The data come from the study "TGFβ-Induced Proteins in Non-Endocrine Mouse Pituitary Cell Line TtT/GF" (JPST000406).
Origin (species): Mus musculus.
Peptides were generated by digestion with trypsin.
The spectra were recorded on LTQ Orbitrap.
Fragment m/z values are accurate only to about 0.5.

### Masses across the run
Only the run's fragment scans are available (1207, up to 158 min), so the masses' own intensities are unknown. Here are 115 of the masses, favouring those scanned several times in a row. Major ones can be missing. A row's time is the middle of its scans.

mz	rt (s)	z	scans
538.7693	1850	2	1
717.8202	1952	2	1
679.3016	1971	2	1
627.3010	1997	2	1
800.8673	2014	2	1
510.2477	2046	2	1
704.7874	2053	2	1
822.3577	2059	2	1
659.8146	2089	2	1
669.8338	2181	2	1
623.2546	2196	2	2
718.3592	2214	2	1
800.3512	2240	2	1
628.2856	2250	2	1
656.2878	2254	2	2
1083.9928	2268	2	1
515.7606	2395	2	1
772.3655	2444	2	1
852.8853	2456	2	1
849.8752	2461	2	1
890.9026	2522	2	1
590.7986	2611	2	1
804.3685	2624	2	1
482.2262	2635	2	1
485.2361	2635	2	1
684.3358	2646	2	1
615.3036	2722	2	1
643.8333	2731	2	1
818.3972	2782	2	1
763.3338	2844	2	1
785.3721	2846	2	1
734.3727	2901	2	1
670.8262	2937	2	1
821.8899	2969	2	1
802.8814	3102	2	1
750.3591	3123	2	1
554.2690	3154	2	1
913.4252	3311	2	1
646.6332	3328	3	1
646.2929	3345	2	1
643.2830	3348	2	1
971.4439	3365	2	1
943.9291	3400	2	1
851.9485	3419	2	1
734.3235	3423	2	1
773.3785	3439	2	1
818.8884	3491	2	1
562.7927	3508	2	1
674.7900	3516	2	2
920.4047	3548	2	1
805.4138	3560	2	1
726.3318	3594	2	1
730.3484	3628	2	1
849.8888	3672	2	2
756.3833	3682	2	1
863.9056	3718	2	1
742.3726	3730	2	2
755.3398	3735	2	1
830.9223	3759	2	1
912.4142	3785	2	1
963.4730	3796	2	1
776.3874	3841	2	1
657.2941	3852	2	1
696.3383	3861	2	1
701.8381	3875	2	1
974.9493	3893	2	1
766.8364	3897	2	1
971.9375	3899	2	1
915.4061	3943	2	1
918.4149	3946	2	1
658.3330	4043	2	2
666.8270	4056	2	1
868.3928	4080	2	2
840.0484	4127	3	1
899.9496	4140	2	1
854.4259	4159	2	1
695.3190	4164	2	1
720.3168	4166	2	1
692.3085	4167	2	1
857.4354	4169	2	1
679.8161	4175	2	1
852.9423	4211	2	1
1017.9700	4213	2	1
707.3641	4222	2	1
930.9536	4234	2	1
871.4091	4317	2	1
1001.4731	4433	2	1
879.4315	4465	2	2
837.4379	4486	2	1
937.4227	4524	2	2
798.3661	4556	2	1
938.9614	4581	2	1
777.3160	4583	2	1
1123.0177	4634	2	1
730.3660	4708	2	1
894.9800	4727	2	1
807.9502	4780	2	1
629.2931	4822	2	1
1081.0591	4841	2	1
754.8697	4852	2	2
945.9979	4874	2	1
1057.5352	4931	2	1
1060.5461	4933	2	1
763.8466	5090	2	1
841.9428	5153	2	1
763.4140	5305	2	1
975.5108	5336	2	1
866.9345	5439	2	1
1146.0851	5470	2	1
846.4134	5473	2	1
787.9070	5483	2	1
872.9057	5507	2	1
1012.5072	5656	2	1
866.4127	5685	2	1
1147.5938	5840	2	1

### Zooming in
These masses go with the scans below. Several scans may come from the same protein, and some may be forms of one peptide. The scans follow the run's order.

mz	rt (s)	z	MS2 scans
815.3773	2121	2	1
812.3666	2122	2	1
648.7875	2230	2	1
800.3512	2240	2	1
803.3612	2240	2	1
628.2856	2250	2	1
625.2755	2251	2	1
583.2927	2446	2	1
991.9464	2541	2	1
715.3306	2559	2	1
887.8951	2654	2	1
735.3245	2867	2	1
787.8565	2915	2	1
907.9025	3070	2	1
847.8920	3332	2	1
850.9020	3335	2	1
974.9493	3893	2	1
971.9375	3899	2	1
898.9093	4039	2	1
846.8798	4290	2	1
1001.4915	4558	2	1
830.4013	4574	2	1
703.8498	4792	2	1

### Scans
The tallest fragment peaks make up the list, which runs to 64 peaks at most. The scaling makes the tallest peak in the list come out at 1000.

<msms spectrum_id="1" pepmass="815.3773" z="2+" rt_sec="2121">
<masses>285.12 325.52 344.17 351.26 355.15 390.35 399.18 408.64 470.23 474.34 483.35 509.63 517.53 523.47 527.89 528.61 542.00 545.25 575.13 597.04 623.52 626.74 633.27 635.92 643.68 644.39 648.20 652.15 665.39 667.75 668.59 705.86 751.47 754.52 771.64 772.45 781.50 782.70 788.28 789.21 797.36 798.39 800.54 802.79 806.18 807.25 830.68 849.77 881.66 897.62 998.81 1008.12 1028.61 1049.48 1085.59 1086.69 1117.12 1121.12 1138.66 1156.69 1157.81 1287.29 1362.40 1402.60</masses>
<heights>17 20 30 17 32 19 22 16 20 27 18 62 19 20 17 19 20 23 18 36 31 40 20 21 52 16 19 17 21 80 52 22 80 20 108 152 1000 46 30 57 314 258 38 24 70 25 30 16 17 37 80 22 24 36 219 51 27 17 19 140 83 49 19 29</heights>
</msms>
Interpreted peaks: 509.63: y4 | 667.75: y6 +GT | 897.62: y8 +DD | 998.81: y9 +T | 1085.59: y10 +S | 1156.69: y11 +A | 474.34: b4 | 545.25: b5 +A | 830.68: b8-H2O | 1086.69: y10 M+1 | 1157.81: y11 M+1
Possible sequences:
1) LNDMASTDDGTLQSR[+6.0201] (0.99)

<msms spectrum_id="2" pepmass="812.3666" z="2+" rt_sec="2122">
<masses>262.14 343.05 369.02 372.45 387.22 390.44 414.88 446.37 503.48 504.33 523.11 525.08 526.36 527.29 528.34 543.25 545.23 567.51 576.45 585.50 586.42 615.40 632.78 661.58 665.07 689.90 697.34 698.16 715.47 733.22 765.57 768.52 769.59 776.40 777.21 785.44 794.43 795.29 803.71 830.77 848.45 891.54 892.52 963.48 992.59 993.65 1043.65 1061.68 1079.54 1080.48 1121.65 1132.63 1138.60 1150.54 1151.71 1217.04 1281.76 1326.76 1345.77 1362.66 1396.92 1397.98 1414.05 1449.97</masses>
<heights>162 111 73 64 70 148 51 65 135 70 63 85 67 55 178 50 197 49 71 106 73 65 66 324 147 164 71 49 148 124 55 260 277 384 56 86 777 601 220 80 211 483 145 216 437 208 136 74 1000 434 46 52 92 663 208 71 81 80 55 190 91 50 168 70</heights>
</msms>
Relative to scan 1, the neutral mass is about 6.02 Da lighter. The peaks in common include scan 1's b5. Moved by the same mass: that scan's y4 to 503.48, y6 to 661.58, y8 to 891.54, y9 to 992.59, y10 to 1079.54.
Interpreted peaks: 262.14: y2 +SR | 390.44: y3 +Q | 503.48: y4 +L | 661.58: y6 +GT | 776.40: y7 +D | 891.54: y8 +D | 992.59: y9 +T | 1079.54: y10 +S | 1150.54: y11 +A | 1281.76: y12 +M | 1396.92: y13 +D | 343.05: b3 +LND | 545.23: b5 +MA | 733.22: b7 +ST | 848.45: b8 +D | 963.48: b9 +D | 1121.65: b11 +GT | 1362.66: b13 +LQ | 372.45: y3-H2O | 1061.68: y10-H2O | 1132.63: y11-H2O | 689.90: y13-H2O 2+ | 528.34: b5-NH3 | 615.40: b6-NH3 | 715.47: b7-H2O | 1345.77: b13-NH3 | 803.71: prec-H2O 2+ | 777.21: y7 M+1 | 892.52: y8 M+1 | 993.65: y9 M+1 | 1080.48: y10 M+1 | 1151.71: y11 M+1 | 1397.98: y13 M+1
Possible sequences:
1) LNDMASTDDGTLQSR (0.99)

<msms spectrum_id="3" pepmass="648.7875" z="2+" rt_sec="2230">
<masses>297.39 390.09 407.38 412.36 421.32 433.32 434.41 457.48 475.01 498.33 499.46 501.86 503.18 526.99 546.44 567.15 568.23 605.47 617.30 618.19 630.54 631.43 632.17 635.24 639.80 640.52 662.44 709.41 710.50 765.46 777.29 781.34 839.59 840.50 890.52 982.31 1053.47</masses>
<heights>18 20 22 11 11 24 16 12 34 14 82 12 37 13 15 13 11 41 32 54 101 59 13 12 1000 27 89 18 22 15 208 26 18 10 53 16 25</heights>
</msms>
Interpreted peaks: 499.46: y5 | 662.44: y6 +Y | 777.29: y7 +D | 890.52: y8 +I | 1053.47: y9 +Y | 407.38: b3 +QDY | 390.09: b3-NH3 | 503.18: b4-NH3 | 617.30: b5-H2O | 618.19: b5-NH3 | 781.34: b6-NH3 | 639.80: prec-H2O 2+
Possible sequences:
1) QDYIDYSDSGK[+6.0201] (0.99)

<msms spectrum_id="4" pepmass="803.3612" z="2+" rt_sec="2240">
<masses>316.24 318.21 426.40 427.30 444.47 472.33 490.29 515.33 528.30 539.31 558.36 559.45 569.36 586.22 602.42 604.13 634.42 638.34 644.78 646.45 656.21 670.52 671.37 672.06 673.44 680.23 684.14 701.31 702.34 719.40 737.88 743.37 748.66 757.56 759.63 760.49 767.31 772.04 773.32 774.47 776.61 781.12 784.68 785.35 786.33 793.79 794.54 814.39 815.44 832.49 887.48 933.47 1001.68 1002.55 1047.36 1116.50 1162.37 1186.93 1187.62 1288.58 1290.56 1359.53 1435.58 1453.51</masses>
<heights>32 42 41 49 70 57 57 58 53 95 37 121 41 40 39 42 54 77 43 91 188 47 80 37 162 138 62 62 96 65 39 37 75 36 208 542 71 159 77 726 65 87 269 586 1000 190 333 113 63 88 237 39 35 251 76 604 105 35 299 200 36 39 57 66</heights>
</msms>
Interpreted peaks: 316.24: y2 +YK[+6.0201] | 559.45: y4 +DQ | 673.44: y5 +N | 774.47: y6 +T | 887.48: y7 +I | 1002.55: y8 +D | 1116.50: y9 +N | 1187.62: y10 +A | 1288.58: y11 +T | 680.23: y12 2+ +A | 737.88: y13 2+ +D | 318.21: b3 +MDA | 490.29: b5 +TA | 604.13: b6 +N | 719.40: b7 +D | 832.49: b8 +I | 933.47: b9 +T | 1047.36: b10 +N | 1162.37: b11 +D | 1290.56: b12 +Q | 1453.51: b13 +Y | 426.40: y3-H2O | 427.30: y3-NH3 | 656.21: y5-NH3 | 472.33: b5-H2O | 586.22: b6-H2O | 701.31: b7-H2O | 702.34: b7-NH3 | 814.39: b8-H2O | 1435.58: b13-H2O | 794.54: prec-H2O 2+
Possible sequences:
1) MDATANDITNDQYK[+6.0201] (0.99)

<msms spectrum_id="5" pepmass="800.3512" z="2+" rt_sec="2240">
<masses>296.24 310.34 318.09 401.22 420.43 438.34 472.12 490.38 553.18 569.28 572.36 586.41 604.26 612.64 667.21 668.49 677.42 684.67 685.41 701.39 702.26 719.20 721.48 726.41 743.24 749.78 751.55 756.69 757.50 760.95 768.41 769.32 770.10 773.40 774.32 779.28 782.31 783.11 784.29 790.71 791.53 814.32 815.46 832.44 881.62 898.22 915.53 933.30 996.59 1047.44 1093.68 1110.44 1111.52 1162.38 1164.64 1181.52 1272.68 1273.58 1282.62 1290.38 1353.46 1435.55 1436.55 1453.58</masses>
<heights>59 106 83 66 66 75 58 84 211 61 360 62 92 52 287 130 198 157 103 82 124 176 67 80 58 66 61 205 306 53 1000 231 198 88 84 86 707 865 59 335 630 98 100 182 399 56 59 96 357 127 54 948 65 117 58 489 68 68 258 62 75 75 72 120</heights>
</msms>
Compared with scan 4, the neutral mass is about 6.02 Da lighter. Shared peaks include scan 4's b6, b7, b8, b9, b10, b11, b12 and b13. Moved by the same mass: that scan's y2 to 310.34, y4 to 553.18, y5 to 667.21, y6 to 768.41, y7 to 881.62.
Interpreted peaks: 310.34: y2 +YK | 438.34: y3 +Q | 553.18: y4 +D | 667.21: y5 +N | 768.41: y6 +T | 881.62: y7 +I | 996.59: y8 +D | 1110.44: y9 +N | 1181.52: y10 +A | 1282.62: y11 +T | 1353.46: y12 +A | 677.42: y12 2+ | 318.09: b3 +MDA | 490.38: b5 +TA | 604.26: b6 +N | 719.20: b7 +D | 832.44: b8 +I | 933.30: b9 +T | 1047.44: b10 +N | 1162.38: b11 +D | 1290.38: b12 +Q | 1453.58: b13 +Y | 1164.64: y10-NH3 | 668.49: y12-H2O 2+ | 401.22: b4-H2O | 472.12: b5-H2O | 586.41: b6-H2O | 701.39: b7-H2O | 702.26: b7-NH3 | 814.32: b8-H2O | 815.46: b8-NH3 | 915.53: b9-H2O | 1272.68: b12-H2O | 1273.58: b12-NH3 | 1435.55: b13-H2O | 791.53: prec-H2O 2+ | 769.32: y6 M+1 | 1111.52: y9 M+1
Possible sequences:
1) MDATANDITNDQYK (0.99)

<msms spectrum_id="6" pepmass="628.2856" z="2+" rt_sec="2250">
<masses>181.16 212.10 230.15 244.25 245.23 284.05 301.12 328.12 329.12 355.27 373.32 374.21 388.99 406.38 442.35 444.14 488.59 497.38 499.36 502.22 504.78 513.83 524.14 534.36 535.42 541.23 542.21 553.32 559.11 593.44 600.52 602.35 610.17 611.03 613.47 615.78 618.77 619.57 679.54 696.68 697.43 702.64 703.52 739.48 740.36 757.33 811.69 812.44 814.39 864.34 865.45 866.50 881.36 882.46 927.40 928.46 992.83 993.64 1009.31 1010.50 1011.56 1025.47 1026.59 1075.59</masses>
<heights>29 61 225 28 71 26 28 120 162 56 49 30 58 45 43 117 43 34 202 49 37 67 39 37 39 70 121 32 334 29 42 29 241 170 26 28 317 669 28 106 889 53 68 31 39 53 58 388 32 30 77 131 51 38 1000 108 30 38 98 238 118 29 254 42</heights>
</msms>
Interpreted peaks: 181.16: y1 +R[+6.0201] | 328.12: y2 +F | 442.35: y3 +N | 499.36: y4 +G | 697.43: y6 +PT | 812.44: y7 +D | 927.40: y8 +D | 1026.59: y9 +V | 513.83: y9 2+ | 230.15: b2 +DN | 329.12: b3 +V | 444.14: b4 +D | 559.11: b5 +D | 757.33: b7 +PT | 814.39: b8 +G | 1075.59: b10 +NF | 679.54: y6-H2O | 212.10: b2-H2O | 541.23: b5-H2O | 542.21: b5-NH3 | 739.48: b7-H2O | 740.36: b7-NH3 | 301.12: a3 | 619.57: prec-H2O 2+
Possible sequences:
1) DNVDDPTGNFR[+6.0201] (0.99)

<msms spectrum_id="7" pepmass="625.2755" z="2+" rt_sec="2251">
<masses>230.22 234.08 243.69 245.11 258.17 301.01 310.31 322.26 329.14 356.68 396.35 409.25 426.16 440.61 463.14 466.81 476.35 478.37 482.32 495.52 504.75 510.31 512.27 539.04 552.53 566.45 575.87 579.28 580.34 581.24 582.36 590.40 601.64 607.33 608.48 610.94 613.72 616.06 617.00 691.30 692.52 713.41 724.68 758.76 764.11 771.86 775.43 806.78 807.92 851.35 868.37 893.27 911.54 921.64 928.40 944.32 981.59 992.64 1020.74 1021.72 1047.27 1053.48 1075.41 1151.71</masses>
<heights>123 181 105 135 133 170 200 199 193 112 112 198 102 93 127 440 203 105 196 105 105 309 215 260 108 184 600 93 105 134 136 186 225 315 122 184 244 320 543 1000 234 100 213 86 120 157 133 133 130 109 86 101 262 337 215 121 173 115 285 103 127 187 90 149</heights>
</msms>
Compared with scan 6, this peptide measures about 6.02 Da lighter. Shared peaks include that scan's b2, b3 and b10. Shifted by that mass: scan 6's y2 to 322.26, y6 to 691.30, y8 to 921.64.
Interpreted peaks: 322.26: y2 +FR | 691.30: y6 | 921.64: y8 +DD | 230.22: b2 +DN | 329.14: b3 +V | 928.40: b9 | 1075.41: b10 +F | 476.35: y4-NH3 | 426.16: b4-H2O | 616.06: prec-H2O 2+
Possible sequences:
1) DNVDDPTGNFR (0.98)

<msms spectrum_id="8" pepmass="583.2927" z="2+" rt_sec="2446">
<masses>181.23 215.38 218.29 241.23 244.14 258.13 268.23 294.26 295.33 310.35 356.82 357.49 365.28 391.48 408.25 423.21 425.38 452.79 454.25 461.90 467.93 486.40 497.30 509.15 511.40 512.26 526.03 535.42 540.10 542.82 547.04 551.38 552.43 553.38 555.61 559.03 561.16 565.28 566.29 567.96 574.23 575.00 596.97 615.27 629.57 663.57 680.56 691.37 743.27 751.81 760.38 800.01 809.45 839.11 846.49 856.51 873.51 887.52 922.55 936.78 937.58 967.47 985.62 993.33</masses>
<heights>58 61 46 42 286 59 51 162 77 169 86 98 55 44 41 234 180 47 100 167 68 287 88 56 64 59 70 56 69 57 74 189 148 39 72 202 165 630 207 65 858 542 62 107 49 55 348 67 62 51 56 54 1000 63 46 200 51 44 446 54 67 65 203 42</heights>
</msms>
Interpreted peaks: 181.23: y1 +R[+6.0201] | 310.35: y2 +E | 423.21: y3 +I | 551.38: y4 +Q | 680.56: y5 +E | 809.45: y6 +E | 922.55: y7 +L | 461.90: y7 2+ | 497.30: y8 2+ +A | 526.03: y9 2+ +G | 244.14: b3 +DGA | 486.40: b5 +LE | 615.27: b6 +E | 743.27: b7 +Q | 856.51: b8 +I | 985.62: b9 +E | 967.47: b9-H2O | 574.23: prec-H2O 2+
Possible sequences:
1) DGALEEQIER[+6.0201] (0.99)

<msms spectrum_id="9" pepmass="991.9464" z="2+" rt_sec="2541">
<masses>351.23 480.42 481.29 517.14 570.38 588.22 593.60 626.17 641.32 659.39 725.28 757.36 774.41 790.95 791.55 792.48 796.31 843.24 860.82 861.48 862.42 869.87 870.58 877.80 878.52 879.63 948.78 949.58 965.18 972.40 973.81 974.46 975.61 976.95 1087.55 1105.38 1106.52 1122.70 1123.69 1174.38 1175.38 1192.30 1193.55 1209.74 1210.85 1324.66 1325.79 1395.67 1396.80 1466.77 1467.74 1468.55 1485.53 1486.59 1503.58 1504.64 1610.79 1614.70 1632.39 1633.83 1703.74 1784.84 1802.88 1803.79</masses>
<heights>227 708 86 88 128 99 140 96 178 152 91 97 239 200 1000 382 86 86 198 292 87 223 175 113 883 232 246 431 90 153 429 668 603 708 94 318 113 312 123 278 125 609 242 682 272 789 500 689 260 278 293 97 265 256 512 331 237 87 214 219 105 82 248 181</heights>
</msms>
Interpreted peaks: 351.23: y3 +AVR[+6.0201] | 480.42: y4 +E | 593.60: y5 +I | 791.55: y7 +PT | 878.52: y8 +S | 1122.70: y10 +ED | 1209.74: y11 +S | 1324.66: y12 +D | 1395.67: y13 +A | 1466.77: y14 +A | 1610.79: y16 +GS | 869.87: y17 2+ +Q | 517.14: b5 | 588.22: b6 +A | 659.39: b7 +A | 774.41: b8 +D | 1105.38: b11 +SED | 1192.30: b12 +S | 1503.58: b15 +PTI | 1703.74: b17 +EA | 1802.88: b18 +V | 570.38: b6-H2O | 641.32: b7-H2O | 757.36: b8-NH3 | 843.24: b9-H2O | 972.40: b10-H2O | 1087.55: b11-H2O | 1174.38: b12-H2O | 1485.53: b15-H2O | 1614.70: b16-H2O | 1784.84: b18-H2O | 861.48: b9 or y8-NH3 | 481.29: y4 M+1 | 792.48: y7 M+1 | 879.63: y8 M+1 | 1106.52: b11 M+1 | 1123.69: y10 M+1 | 1175.38: b12-H2O M+1 | 1210.85: y11 M+1 | 1325.79: y12 M+1 | 1396.80: y13 M+1 | 1467.74: y14 M+1 | 1504.64: b15 M+1 | 1803.79: b18 M+1
Possible sequences:
1) DEQGSAADSEDSPTIEAVR[+6.0201] (0.99)

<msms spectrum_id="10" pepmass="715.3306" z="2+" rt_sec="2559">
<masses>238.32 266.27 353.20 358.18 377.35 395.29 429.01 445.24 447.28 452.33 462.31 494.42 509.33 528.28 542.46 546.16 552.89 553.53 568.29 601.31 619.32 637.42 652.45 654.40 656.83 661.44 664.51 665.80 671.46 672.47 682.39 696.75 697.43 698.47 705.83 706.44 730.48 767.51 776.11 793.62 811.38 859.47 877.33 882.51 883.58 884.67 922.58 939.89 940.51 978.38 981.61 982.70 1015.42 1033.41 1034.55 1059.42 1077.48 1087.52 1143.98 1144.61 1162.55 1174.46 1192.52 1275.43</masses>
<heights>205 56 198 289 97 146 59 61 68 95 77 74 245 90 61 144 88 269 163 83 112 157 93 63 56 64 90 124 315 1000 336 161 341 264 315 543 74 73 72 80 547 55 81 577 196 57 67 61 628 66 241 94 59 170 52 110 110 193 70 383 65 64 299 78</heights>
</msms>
Interpreted peaks: 238.32: y2 +GR[+6.0201] | 353.20: y3 +D | 452.33: y4 +V | 553.53: y5 +T | 682.39: y6 +E | 811.38: y7 +E | 940.51: y8 +E | 1087.52: y9 +F | 1144.61: y10 +G | 637.42: y11 2+ +E | 665.80: y12 2+ +G | 619.32: b6 | 877.33: b8 +EE | 978.38: b9 +T | 1077.48: b10 +V | 1192.52: b11 +D | 922.58: y8-H2O | 656.83: y12-H2O 2+ | 601.31: b6-H2O | 730.48: b7-H2O | 859.47: b8-H2O | 1059.42: b10-H2O | 1174.46: b11-H2O | 462.31: a5 | 706.44: prec-H2O 2+
Possible sequences:
1) VGEGFEEETVDGR[+6.0201] (0.99)

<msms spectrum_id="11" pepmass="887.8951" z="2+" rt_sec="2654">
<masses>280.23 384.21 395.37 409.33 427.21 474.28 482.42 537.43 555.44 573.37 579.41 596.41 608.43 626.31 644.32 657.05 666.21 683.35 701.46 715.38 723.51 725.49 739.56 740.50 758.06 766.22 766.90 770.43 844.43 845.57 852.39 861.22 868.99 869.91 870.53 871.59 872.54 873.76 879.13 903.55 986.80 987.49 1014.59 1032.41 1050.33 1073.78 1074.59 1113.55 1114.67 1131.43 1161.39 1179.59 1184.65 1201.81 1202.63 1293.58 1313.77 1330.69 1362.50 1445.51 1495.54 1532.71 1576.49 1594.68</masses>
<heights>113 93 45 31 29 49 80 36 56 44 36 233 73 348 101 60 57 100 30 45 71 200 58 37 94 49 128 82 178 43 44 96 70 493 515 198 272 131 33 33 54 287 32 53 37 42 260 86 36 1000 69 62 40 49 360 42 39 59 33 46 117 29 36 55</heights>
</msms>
Interpreted peaks: 280.23: y2 +VR[+6.0201] | 395.37: y3 +D | 482.42: y4 +S | 596.41: y5 +N | 725.49: y6 +E | 872.54: y7 +F | 987.49: y8 +D | 1074.59: y9 +S | 1131.43: y10 +G | 1202.63: y11 +A | 1330.69: y12 +Q | 723.51: y13 2+ +D | 1532.71: y14 +S | 766.90: y14 2+ | 573.37: b5 | 644.32: b6 +A | 701.46: b7 +G | 903.55: b9 +SD | 1050.33: b10 +F | 1179.59: b11 +E | 1293.58: b12 +N | 1495.54: b14 +SD | 1594.68: b15 +V | 579.41: y5-NH3 | 1113.55: y10-H2O | 1184.65: y11-H2O | 1313.77: y12-NH3 | 758.06: y14-H2O 2+ | 427.21: b4-H2O | 555.44: b5-H2O | 626.31: b6-H2O | 683.35: b7-H2O | 770.43: b8-H2O | 1032.41: b10-H2O | 1362.50: b13-H2O | 879.13: prec-H2O 2+
Possible sequences:
1) ELSDQAGSDFENSDVR[+6.0201] (0.99)

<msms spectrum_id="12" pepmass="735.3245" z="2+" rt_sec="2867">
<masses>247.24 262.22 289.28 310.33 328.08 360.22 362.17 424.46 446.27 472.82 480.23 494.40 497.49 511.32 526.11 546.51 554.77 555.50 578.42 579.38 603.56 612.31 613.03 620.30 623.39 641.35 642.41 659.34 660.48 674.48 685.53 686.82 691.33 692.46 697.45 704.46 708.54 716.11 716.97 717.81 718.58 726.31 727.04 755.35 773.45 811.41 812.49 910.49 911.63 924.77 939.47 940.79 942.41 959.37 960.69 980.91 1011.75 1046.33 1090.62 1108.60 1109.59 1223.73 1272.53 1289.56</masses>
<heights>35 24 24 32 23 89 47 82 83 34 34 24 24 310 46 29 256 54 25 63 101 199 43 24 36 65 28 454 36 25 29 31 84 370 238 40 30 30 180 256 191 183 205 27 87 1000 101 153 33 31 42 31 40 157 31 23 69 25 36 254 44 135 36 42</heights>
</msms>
Interpreted peaks: 310.33: y2 +ER[+6.0201] | 424.46: y3 +N | 511.32: y4 +S | 697.45: y5 +W | 811.41: y6 +N | 910.49: y7 +V | 1011.75: y8 +T | 1108.60: y9 +P | 554.77: y9 2+ | 1223.73: y10 +D | 612.31: y10 2+ | 247.24: b2 +MD | 362.17: b3 +D | 659.34: b6 +PTV | 773.45: b7 +N | 959.37: b8 +W | 1046.33: b9 +S | 1289.56: b11 +NE | 494.40: y4-NH3 | 1090.62: y9-H2O | 603.56: y10-H2O 2+ | 641.35: b6-H2O | 755.35: b7-H2O | 942.41: b8-NH3 | 1272.53: b11-NH3 | 726.31: prec-H2O 2+ | 642.41: b6-H2O M+1 | 660.48: b6 M+1 | 812.49: y6 M+1 | 911.63: y7 M+1 | 1109.59: y9 M+1
Possible sequences:
1) MDDPTVNWSNER[+6.0201] (0.99)

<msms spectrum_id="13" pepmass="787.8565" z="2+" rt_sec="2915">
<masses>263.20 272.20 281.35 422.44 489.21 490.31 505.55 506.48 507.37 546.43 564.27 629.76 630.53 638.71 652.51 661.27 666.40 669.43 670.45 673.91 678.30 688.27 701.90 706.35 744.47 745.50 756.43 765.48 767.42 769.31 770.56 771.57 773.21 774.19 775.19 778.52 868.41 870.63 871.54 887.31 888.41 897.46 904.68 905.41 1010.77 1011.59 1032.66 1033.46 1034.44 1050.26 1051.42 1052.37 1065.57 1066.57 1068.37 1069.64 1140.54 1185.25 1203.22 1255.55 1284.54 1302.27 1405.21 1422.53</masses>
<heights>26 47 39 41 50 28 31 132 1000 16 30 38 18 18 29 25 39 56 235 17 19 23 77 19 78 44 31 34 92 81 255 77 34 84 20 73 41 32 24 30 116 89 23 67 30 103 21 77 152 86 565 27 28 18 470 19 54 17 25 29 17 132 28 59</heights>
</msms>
Interpreted peaks: 281.35: y2 +QK[+6.0201] | 507.37: y4 +PE | 670.45: y5 +Y | 897.46: y7 +LN | 1011.59: y8 +N | 506.48: y8 2+ | 1140.54: y9 +E | 1255.55: y10 +D | 701.90: y11 2+ +F | 564.27: b5 | 678.30: b6 +N | 905.41: b8 +LN | 1068.37: b9 +Y | 1422.53: b12 +PEQ | 263.20: y2-H2O | 489.21: y4-H2O | 767.42: y6-NH3 | 661.27: b6-NH3 | 773.21: b7-H2O | 774.19: b7-NH3 | 887.31: b8-H2O | 888.41: b8-NH3 | 1050.26: b9-H2O | 1051.42: b9-NH3 | 775.19: b7-NH3 M+1 | 1052.37: b9-NH3 M+1
Possible sequences:
1) GDFDENLNYPEQK[+6.0201] (0.99)

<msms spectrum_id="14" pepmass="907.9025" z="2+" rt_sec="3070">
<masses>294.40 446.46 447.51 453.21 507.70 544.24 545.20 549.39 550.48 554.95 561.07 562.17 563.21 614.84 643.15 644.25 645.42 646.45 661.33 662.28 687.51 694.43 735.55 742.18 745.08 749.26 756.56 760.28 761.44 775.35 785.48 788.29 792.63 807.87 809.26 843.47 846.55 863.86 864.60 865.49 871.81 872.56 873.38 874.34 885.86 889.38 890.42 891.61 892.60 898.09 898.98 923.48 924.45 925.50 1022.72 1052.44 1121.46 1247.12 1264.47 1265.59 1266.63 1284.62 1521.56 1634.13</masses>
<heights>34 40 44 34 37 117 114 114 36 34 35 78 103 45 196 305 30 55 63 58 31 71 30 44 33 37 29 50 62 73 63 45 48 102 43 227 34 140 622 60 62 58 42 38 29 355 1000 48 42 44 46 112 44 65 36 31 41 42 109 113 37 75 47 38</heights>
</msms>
Interpreted peaks: 294.40: y2 +LR[+6.0201] | 694.43: y6 | 809.26: y7 +D | 923.48: y8 +N | 1022.72: y9 +V | 1284.62: y11 +DM[+15.9949] | 643.15: y11 2+ | 807.87: y14 2+ +AQM | 843.47: y15 2+ +A | 646.45: b6 | 1121.46: b10 | 1521.56: b14 | 775.35: b7-H2O | 898.98: prec-H2O 2+ | 924.45: y8 M+1
Possible sequences:
1) EAAQMDM[+15.9949]VNDGVEDLR[+6.0201] (0.75)
2) EAAQM[+15.9949]DMVNDGVEDLR[+6.0201] (0.20)
The doubt is over which residue is modified.

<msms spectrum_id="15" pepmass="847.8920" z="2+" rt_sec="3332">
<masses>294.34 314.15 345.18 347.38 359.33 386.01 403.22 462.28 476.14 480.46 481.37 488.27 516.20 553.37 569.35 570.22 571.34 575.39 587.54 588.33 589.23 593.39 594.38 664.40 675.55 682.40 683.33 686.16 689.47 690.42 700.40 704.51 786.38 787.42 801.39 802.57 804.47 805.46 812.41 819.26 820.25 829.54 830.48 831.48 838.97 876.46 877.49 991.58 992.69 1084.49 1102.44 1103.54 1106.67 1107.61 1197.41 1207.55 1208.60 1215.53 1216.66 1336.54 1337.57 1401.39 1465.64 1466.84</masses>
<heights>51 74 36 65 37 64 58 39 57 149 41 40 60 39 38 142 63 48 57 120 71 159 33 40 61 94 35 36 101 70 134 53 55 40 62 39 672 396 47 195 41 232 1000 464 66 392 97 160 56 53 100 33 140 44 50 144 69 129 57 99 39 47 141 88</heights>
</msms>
Interpreted peaks: 593.39: y5 | 876.46: y8 +PSV | 991.58: y9 +D | 1106.67: y10 +D | 1207.55: y11 +T | 1336.54: y12 +E | 1465.64: y13 +E | 488.27: b4 | 589.23: b5 +T | 819.26: b7 +DD | 1102.44: b10 +PSV | 1215.53: b11 +I | 462.28: y4-H2O | 575.39: y5-H2O | 686.16: b6-H2O | 801.39: b7-H2O | 1084.49: b10-H2O | 838.97: prec-H2O 2+ | 594.38: y5 M+1 | 802.57: b7-H2O M+1 | 820.25: b7 M+1 | 877.49: y8 M+1 | 992.69: y9 M+1 | 1103.54: b10 M+1 | 1107.61: y10 M+1 | 1208.60: y11 M+1 | 1216.66: b11 M+1 | 1337.57: y12 M+1 | 1466.84: y13 M+1
Possible sequences:
1) TQEETDDPSVIGEFK (0.99)

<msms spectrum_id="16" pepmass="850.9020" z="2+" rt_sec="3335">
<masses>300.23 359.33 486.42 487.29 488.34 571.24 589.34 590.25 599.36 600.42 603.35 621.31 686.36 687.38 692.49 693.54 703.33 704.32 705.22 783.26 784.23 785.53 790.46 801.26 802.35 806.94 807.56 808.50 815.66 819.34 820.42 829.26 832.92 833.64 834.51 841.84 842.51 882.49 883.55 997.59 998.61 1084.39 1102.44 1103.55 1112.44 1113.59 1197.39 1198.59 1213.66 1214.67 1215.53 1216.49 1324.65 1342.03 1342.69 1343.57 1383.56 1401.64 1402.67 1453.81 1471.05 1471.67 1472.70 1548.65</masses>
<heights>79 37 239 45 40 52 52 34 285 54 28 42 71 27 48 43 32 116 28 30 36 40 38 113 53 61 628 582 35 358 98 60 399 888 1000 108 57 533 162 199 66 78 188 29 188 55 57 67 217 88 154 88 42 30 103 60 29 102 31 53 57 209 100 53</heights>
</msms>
Against scan 15, this peptide measures about 6.02 Da heavier. Recurring here: that scan's b5, b7, b10 and b11. Moved by the same mass: that scan's y5 to 599.36, y8 to 882.49, y9 to 997.59, y10 to 1112.44, y11 to 1213.66.
Interpreted peaks: 300.23: y2 +FK[+6.0201] | 486.42: y4 +GE | 599.36: y5 +I | 785.53: y7 +SV | 882.49: y8 +P | 997.59: y9 +D | 1112.44: y10 +D | 1213.66: y11 +T | 1342.69: y12 +E | 1471.67: y13 +E | 359.33: b3 +TQE | 589.34: b5 +ET | 704.32: b6 +D | 819.34: b7 +D | 1102.44: b10 +PSV | 1215.53: b11 +I | 1401.64: b13 +GE | 1548.65: b14 +F | 1324.65: y12-H2O | 1453.81: y13-H2O | 571.24: b5-H2O | 686.36: b6-H2O | 801.26: b7-H2O | 1084.39: b10-H2O | 1198.59: b11-NH3 | 1383.56: b13-H2O | 841.84: prec-H2O 2+ | 487.29: y4 M+1 | 600.42: y5 M+1 | 705.22: b6 M+1 | 820.42: b7 M+1 | 883.55: y8 M+1 | 998.61: y9 M+1 | 1103.55: b10 M+1 | 1113.59: y10 M+1 | 1214.67: y11 M+1 | 1216.49: b11 M+1 | 1343.57: y12 M+1 | 1402.67: b13 M+1 | 1472.70: y13 M+1
Possible sequences:
1) TQEETDDPSVIGEFK[+6.0201] (0.99)

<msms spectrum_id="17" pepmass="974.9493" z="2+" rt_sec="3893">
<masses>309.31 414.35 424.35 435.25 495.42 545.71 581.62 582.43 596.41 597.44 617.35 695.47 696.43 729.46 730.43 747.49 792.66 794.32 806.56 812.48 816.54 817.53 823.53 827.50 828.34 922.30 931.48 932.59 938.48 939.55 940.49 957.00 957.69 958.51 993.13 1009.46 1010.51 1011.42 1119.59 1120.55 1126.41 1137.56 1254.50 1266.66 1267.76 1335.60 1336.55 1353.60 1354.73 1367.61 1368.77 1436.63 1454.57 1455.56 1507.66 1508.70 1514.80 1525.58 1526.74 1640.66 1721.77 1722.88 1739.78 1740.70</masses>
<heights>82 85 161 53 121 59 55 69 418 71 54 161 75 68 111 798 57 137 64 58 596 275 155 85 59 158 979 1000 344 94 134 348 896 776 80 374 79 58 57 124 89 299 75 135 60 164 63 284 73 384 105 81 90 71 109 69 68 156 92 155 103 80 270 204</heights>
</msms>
Interpreted peaks: 309.31: y3 +VGK[+6.0201] | 424.35: y4 +D | 495.42: y5 +A | 596.41: y6 +T | 695.47: y7 +V | 823.53: y8 +Q | 938.48: y9 +D | 1009.46: y10 +A | 1137.56: y11 +Q | 1266.66: y12 +E | 1367.61: y13 +T | 1514.80: y14 +F | 435.25: b4 | 582.43: b5 +F | 812.48: b7 +TE | 940.49: b8 +Q | 1011.42: b9 +A | 1126.41: b10 +D | 1254.50: b11 +Q | 1353.60: b12 +V | 1454.57: b13 +T | 1525.58: b14 +A | 1640.66: b15 +D | 1739.78: b16 +V | 806.56: y8-NH3 | 1119.59: y11-H2O | 1120.55: y11-NH3 | 794.32: b7-H2O | 922.30: b8-H2O | 1335.60: b12-H2O | 1436.63: b13-H2O | 1507.66: b14-H2O | 1721.77: b16-H2O | 597.44: y6 M+1 | 696.43: y7 M+1 | 939.55: y9 M+1 | 1010.51: y10 M+1 | 1267.76: y12 M+1 | 1354.73: b12 M+1 | 1368.77: y13 M+1 | 1455.56: b13 M+1 | 1526.74: b14 M+1 | 1722.88: b16-H2O M+1 | 1740.70: b16 M+1
Possible sequences:
1) MTDSFTEQADQVTADVGK[+6.0201] (0.99)

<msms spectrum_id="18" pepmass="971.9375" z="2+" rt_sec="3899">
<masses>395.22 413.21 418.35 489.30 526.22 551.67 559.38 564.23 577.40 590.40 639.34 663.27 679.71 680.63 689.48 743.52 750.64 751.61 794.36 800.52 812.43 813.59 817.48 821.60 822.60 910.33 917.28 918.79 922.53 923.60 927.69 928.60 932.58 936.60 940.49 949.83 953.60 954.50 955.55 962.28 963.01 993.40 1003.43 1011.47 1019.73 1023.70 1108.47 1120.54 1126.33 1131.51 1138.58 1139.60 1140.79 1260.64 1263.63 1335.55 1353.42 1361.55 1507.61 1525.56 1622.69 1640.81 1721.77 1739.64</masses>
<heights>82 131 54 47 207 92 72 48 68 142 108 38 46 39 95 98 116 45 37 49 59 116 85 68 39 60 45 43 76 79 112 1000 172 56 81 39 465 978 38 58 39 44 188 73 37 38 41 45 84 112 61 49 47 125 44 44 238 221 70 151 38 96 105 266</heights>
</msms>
Against scan 17, the neutral mass is about 6.02 Da lighter. Recurring here: that scan's b7, b8, b9, b10, b12, b14, b15 and b16. Moved by the same mass: that scan's y4 to 418.35, y5 to 489.30, y6 to 590.40, y7 to 689.48, y8 to 817.48.
Interpreted peaks: 418.35: y4 | 489.30: y5 +A | 590.40: y6 +T | 689.48: y7 +V | 817.48: y8 +Q | 932.58: y9 +D | 1003.43: y10 +A | 1131.51: y11 +Q | 1260.64: y12 +E | 1361.55: y13 +T | 812.43: b7 | 940.49: b8 +Q | 1011.47: b9 +A | 1126.33: b10 +D | 1353.42: b12 +QV | 1525.56: b14 +TA | 1640.81: b15 +D | 1739.64: b16 +V | 564.23: b5-H2O | 794.36: b7-H2O | 993.40: b9-H2O | 1108.47: b10-H2O | 1335.55: b12-H2O | 1507.61: b14-H2O | 1622.69: b15-H2O | 1721.77: b16-H2O | 963.01: prec-H2O 2+
Possible sequences:
1) MTDSFTEQADQVTADVGK (0.99)

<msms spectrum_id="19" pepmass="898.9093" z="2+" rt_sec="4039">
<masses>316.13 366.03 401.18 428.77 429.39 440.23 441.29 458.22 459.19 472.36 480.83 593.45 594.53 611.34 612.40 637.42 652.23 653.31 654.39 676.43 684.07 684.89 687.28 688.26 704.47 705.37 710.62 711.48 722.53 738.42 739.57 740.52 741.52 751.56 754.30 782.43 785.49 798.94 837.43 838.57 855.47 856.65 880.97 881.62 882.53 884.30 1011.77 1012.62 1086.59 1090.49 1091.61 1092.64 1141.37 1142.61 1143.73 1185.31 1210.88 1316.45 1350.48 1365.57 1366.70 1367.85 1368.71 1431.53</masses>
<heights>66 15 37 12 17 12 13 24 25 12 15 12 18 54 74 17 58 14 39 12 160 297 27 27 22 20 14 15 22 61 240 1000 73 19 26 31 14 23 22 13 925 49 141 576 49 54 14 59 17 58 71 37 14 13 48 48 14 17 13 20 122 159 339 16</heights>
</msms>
Interpreted peaks: 612.40: y5 | 782.43: y7 +AV | 1012.62: y9 +DD | 1143.73: y10 +M | 1368.71: y12 +PQ | 684.89: y12 2+ | 798.94: y14 2+ +DL | 316.13: b3 +AED | 654.39: b6 +LPQ | 401.18: a4
Possible sequences:
1) AEDLPQMDDAVMDNVK[+6.0201] (0.99)

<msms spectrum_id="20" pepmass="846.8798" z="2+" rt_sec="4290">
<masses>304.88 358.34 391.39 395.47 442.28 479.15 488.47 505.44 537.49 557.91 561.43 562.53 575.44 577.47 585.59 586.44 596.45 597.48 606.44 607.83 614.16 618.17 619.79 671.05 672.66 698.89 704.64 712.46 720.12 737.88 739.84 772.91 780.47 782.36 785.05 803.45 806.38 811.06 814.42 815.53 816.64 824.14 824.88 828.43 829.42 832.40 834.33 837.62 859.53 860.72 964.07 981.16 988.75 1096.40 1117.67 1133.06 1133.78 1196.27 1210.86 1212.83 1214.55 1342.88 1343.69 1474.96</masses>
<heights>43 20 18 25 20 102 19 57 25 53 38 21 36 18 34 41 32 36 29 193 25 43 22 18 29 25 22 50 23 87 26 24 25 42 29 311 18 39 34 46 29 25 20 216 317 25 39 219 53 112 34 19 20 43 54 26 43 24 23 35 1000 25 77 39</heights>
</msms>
Interpreted peaks: 395.47: y3 +TLR[+6.0201] | 597.48: y5 +SD | 712.46: y6 +D | 859.53: y7 +F | 1117.67: y9 +EE | 1214.55: y10 +P | 607.83: y10 2+ | 1343.69: y11 +E | 737.88: y12 2+ +M | 479.15: b4 | 834.33: b7 +PEE | 1096.40: b9 +FD | 837.62: prec-H2O 2+
Possible sequences:
1) FAMEPEEFDSDTLR[+6.0201] (0.99)

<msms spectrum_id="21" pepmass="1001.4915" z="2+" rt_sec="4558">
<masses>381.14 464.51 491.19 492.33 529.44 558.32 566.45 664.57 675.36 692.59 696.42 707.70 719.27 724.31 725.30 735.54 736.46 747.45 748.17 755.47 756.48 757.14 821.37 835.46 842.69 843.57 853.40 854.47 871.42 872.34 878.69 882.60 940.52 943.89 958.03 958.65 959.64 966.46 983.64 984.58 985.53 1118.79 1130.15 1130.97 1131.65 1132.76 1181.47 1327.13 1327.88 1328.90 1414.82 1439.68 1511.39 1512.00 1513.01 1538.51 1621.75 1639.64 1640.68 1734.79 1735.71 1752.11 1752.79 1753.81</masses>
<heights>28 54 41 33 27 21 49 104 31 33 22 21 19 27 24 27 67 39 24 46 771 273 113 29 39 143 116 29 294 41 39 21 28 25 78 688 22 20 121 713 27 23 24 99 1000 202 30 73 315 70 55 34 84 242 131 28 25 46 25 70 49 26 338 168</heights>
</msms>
Interpreted peaks: 464.51: y4 | 692.59: y6 +EV | 821.37: y7 +E | 1131.65: y10 +PNV | 566.45: y10 2+ | 1327.88: y12 +PV | 664.57: y12 2+ | 1414.82: y13 +S | 1512.00: y14 +P | 756.48: y14 2+ | 878.69: y16 2+ +DE | 491.19: b4 | 871.42: b8 | 1181.47: b11 +PNV | 1439.68: b13 +EE | 1538.51: b14 +V | 1639.64: b15 +T | 1752.79: b16 +L | 853.40: b8-H2O | 1621.75: b15-H2O | 1734.79: b16-H2O | 843.57: a8 | 940.52: a9 | 854.47: b8-H2O M+1 | 872.34: b8 M+1 | 1132.76: y10 M+1 | 1328.90: y12 M+1 | 1513.01: y14 M+1 | 1640.68: b15 M+1 | 1753.81: b16 M+1
Possible sequences:
1) DMDEPSPVPNVEEVTLPK[+6.0201] (0.99)

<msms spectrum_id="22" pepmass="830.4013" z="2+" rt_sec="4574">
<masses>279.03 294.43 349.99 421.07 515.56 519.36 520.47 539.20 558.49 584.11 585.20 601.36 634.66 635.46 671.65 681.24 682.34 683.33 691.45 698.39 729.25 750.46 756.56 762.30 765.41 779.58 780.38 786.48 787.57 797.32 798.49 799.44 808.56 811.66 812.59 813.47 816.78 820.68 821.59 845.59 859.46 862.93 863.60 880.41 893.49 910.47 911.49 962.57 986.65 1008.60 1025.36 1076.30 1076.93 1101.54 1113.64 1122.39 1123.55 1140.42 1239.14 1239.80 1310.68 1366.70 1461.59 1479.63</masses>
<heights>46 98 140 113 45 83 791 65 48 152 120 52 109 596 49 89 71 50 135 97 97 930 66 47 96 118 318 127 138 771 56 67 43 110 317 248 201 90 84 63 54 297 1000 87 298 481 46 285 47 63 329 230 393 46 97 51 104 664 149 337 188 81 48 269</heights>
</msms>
Interpreted peaks: 294.43: y2 +LR[+6.0201] | 520.47: y4 +PE | 635.46: y5 +D | 750.46: y6 +D | 863.60: y7 +L | 962.57: y8 +V | 1076.93: y9 +N | 1239.80: y10 +Y | 1310.68: y11 +A | 691.45: y12 2+ +A | 279.03: b2 +DY | 349.99: b3 +A | 421.07: b4 +A | 584.11: b5 +Y | 698.39: b6 +N | 797.32: b7 +V | 910.47: b8 +L | 1025.36: b9 +D | 1140.42: b10 +D | 1366.70: b12 +PE | 1479.63: b13 +L | 845.59: y7-H2O | 681.24: b6-NH3 | 780.38: b7-NH3 | 893.49: b8-NH3 | 1008.60: b9-NH3 | 1122.39: b10-H2O | 1123.55: b10-NH3 | 1461.59: b13-H2O | 798.49: b7 M+1 | 911.49: b8 M+1
Possible sequences:
1) DYAAYNVLDDPELR[+6.0201] (0.99)

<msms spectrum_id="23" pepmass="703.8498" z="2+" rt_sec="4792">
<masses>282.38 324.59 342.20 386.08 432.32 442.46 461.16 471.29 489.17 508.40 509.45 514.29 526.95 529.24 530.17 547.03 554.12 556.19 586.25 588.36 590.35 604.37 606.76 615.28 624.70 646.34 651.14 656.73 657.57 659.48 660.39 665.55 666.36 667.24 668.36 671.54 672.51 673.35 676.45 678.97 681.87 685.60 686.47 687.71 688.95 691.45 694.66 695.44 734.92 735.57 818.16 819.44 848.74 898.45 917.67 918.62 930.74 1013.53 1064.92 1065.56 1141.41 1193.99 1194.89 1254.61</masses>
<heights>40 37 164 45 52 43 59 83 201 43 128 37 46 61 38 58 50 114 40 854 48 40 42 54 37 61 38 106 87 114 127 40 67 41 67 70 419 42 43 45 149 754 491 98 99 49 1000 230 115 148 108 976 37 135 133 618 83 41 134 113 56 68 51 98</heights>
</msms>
Interpreted peaks: 509.45: y4 | 672.51: y5 +Y | 819.44: y6 +F | 918.62: y7 +V | 1065.56: y8 +F | 342.20: b3 +DPE | 489.17: b4 +F | 588.36: b5 +V | 735.57: b6 +F | 898.45: b7 +Y | 1013.53: b8 +D | 1141.41: b9 +Q | 1254.61: b10 +L | 471.29: b4-H2O | 461.16: a4 | 694.66: prec-H2O 2+ | 673.35: y5 M+1
Possible sequences:
1) DPEFVFYDQLK[+6.0201] (0.99)

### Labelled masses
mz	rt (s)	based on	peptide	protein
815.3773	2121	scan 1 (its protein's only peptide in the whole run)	LNDMASTDDGTLQSR[+6.0201]	Ranbp3 (rests on one peptide)
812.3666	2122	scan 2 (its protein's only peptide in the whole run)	LNDMASTDDGTLQSR	Ranbp3 (rests on one peptide)
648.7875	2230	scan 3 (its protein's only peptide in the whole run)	QDYIDYSDSGK[+6.0201]	Dkc1 (rests on one peptide)
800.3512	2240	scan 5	MDATANDITNDQYK	Pdia4
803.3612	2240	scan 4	MDATANDITNDQYK[+6.0201]	Pdia4
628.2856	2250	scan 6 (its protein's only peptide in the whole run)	DNVDDPTGNFR[+6.0201]	Lman2 (rests on one peptide)
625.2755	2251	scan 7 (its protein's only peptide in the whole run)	DNVDDPTGNFR	Lman2 (rests on one peptide)
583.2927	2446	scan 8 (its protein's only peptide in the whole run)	DGALEEQIER[+6.0201]	Ncbp1 (rests on one peptide)
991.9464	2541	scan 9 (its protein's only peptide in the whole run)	DEQGSAADSEDSPTIEAVR[+6.0201]	Alad (rests on one peptide)
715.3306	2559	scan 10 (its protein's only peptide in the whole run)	VGEGFEEETVDGR[+6.0201]	Crabp1 (rests on one peptide)
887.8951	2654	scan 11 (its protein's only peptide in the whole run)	ELSDQAGSDFENSDVR[+6.0201]	Hspa12a (rests on one peptide)
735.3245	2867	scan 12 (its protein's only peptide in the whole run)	MDDPTVNWSNER[+6.0201]	Gspt1 (rests on one peptide)
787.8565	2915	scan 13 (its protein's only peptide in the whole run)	GDFDENLNYPEQK[+6.0201]	Vps29 (rests on one peptide)
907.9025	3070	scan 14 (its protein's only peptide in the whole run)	EAAQMDM[+15.9949]VNDGVEDLR[+6.0201] (site uncertain)	Gstp1 (rests on one peptide)
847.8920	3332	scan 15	TQEETDDPSVIGEFK	Dysf
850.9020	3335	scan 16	TQEETDDPSVIGEFK[+6.0201]	Dysf
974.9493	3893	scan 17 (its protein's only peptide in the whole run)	MTDSFTEQADQVTADVGK[+6.0201]	Qdpr (rests on one peptide)
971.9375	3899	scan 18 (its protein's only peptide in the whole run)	MTDSFTEQADQVTADVGK	Qdpr (rests on one peptide)
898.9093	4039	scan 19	AEDLPQMDDAVMDNVK[+6.0201]	Dysf
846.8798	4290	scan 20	FAMEPEEFDSDTLR[+6.0201]	Pdia4
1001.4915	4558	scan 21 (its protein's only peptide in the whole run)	DMDEPSPVPNVEEVTLPK[+6.0201]	Smarcc2 (rests on one peptide)
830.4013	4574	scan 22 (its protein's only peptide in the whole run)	DYAAYNVLDDPELR[+6.0201]	Glrx5 (rests on one peptide)
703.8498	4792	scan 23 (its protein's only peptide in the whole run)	DPEFVFYDQLK[+6.0201]	Ncln (rests on one peptide)

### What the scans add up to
- Scans 4, 5 and 20: 2 peptides of Protein disulfide-isomerase A4 (Pdia4, P08003). These scans cover residues 479-492 and 576-589 of its 638 residues.
- Scans 15, 16 and 19: 2 peptides of Dysferlin (Dysf, Q9ESD7). These scans cover residues 390-405 and 1542-1556 of its 2090 residues.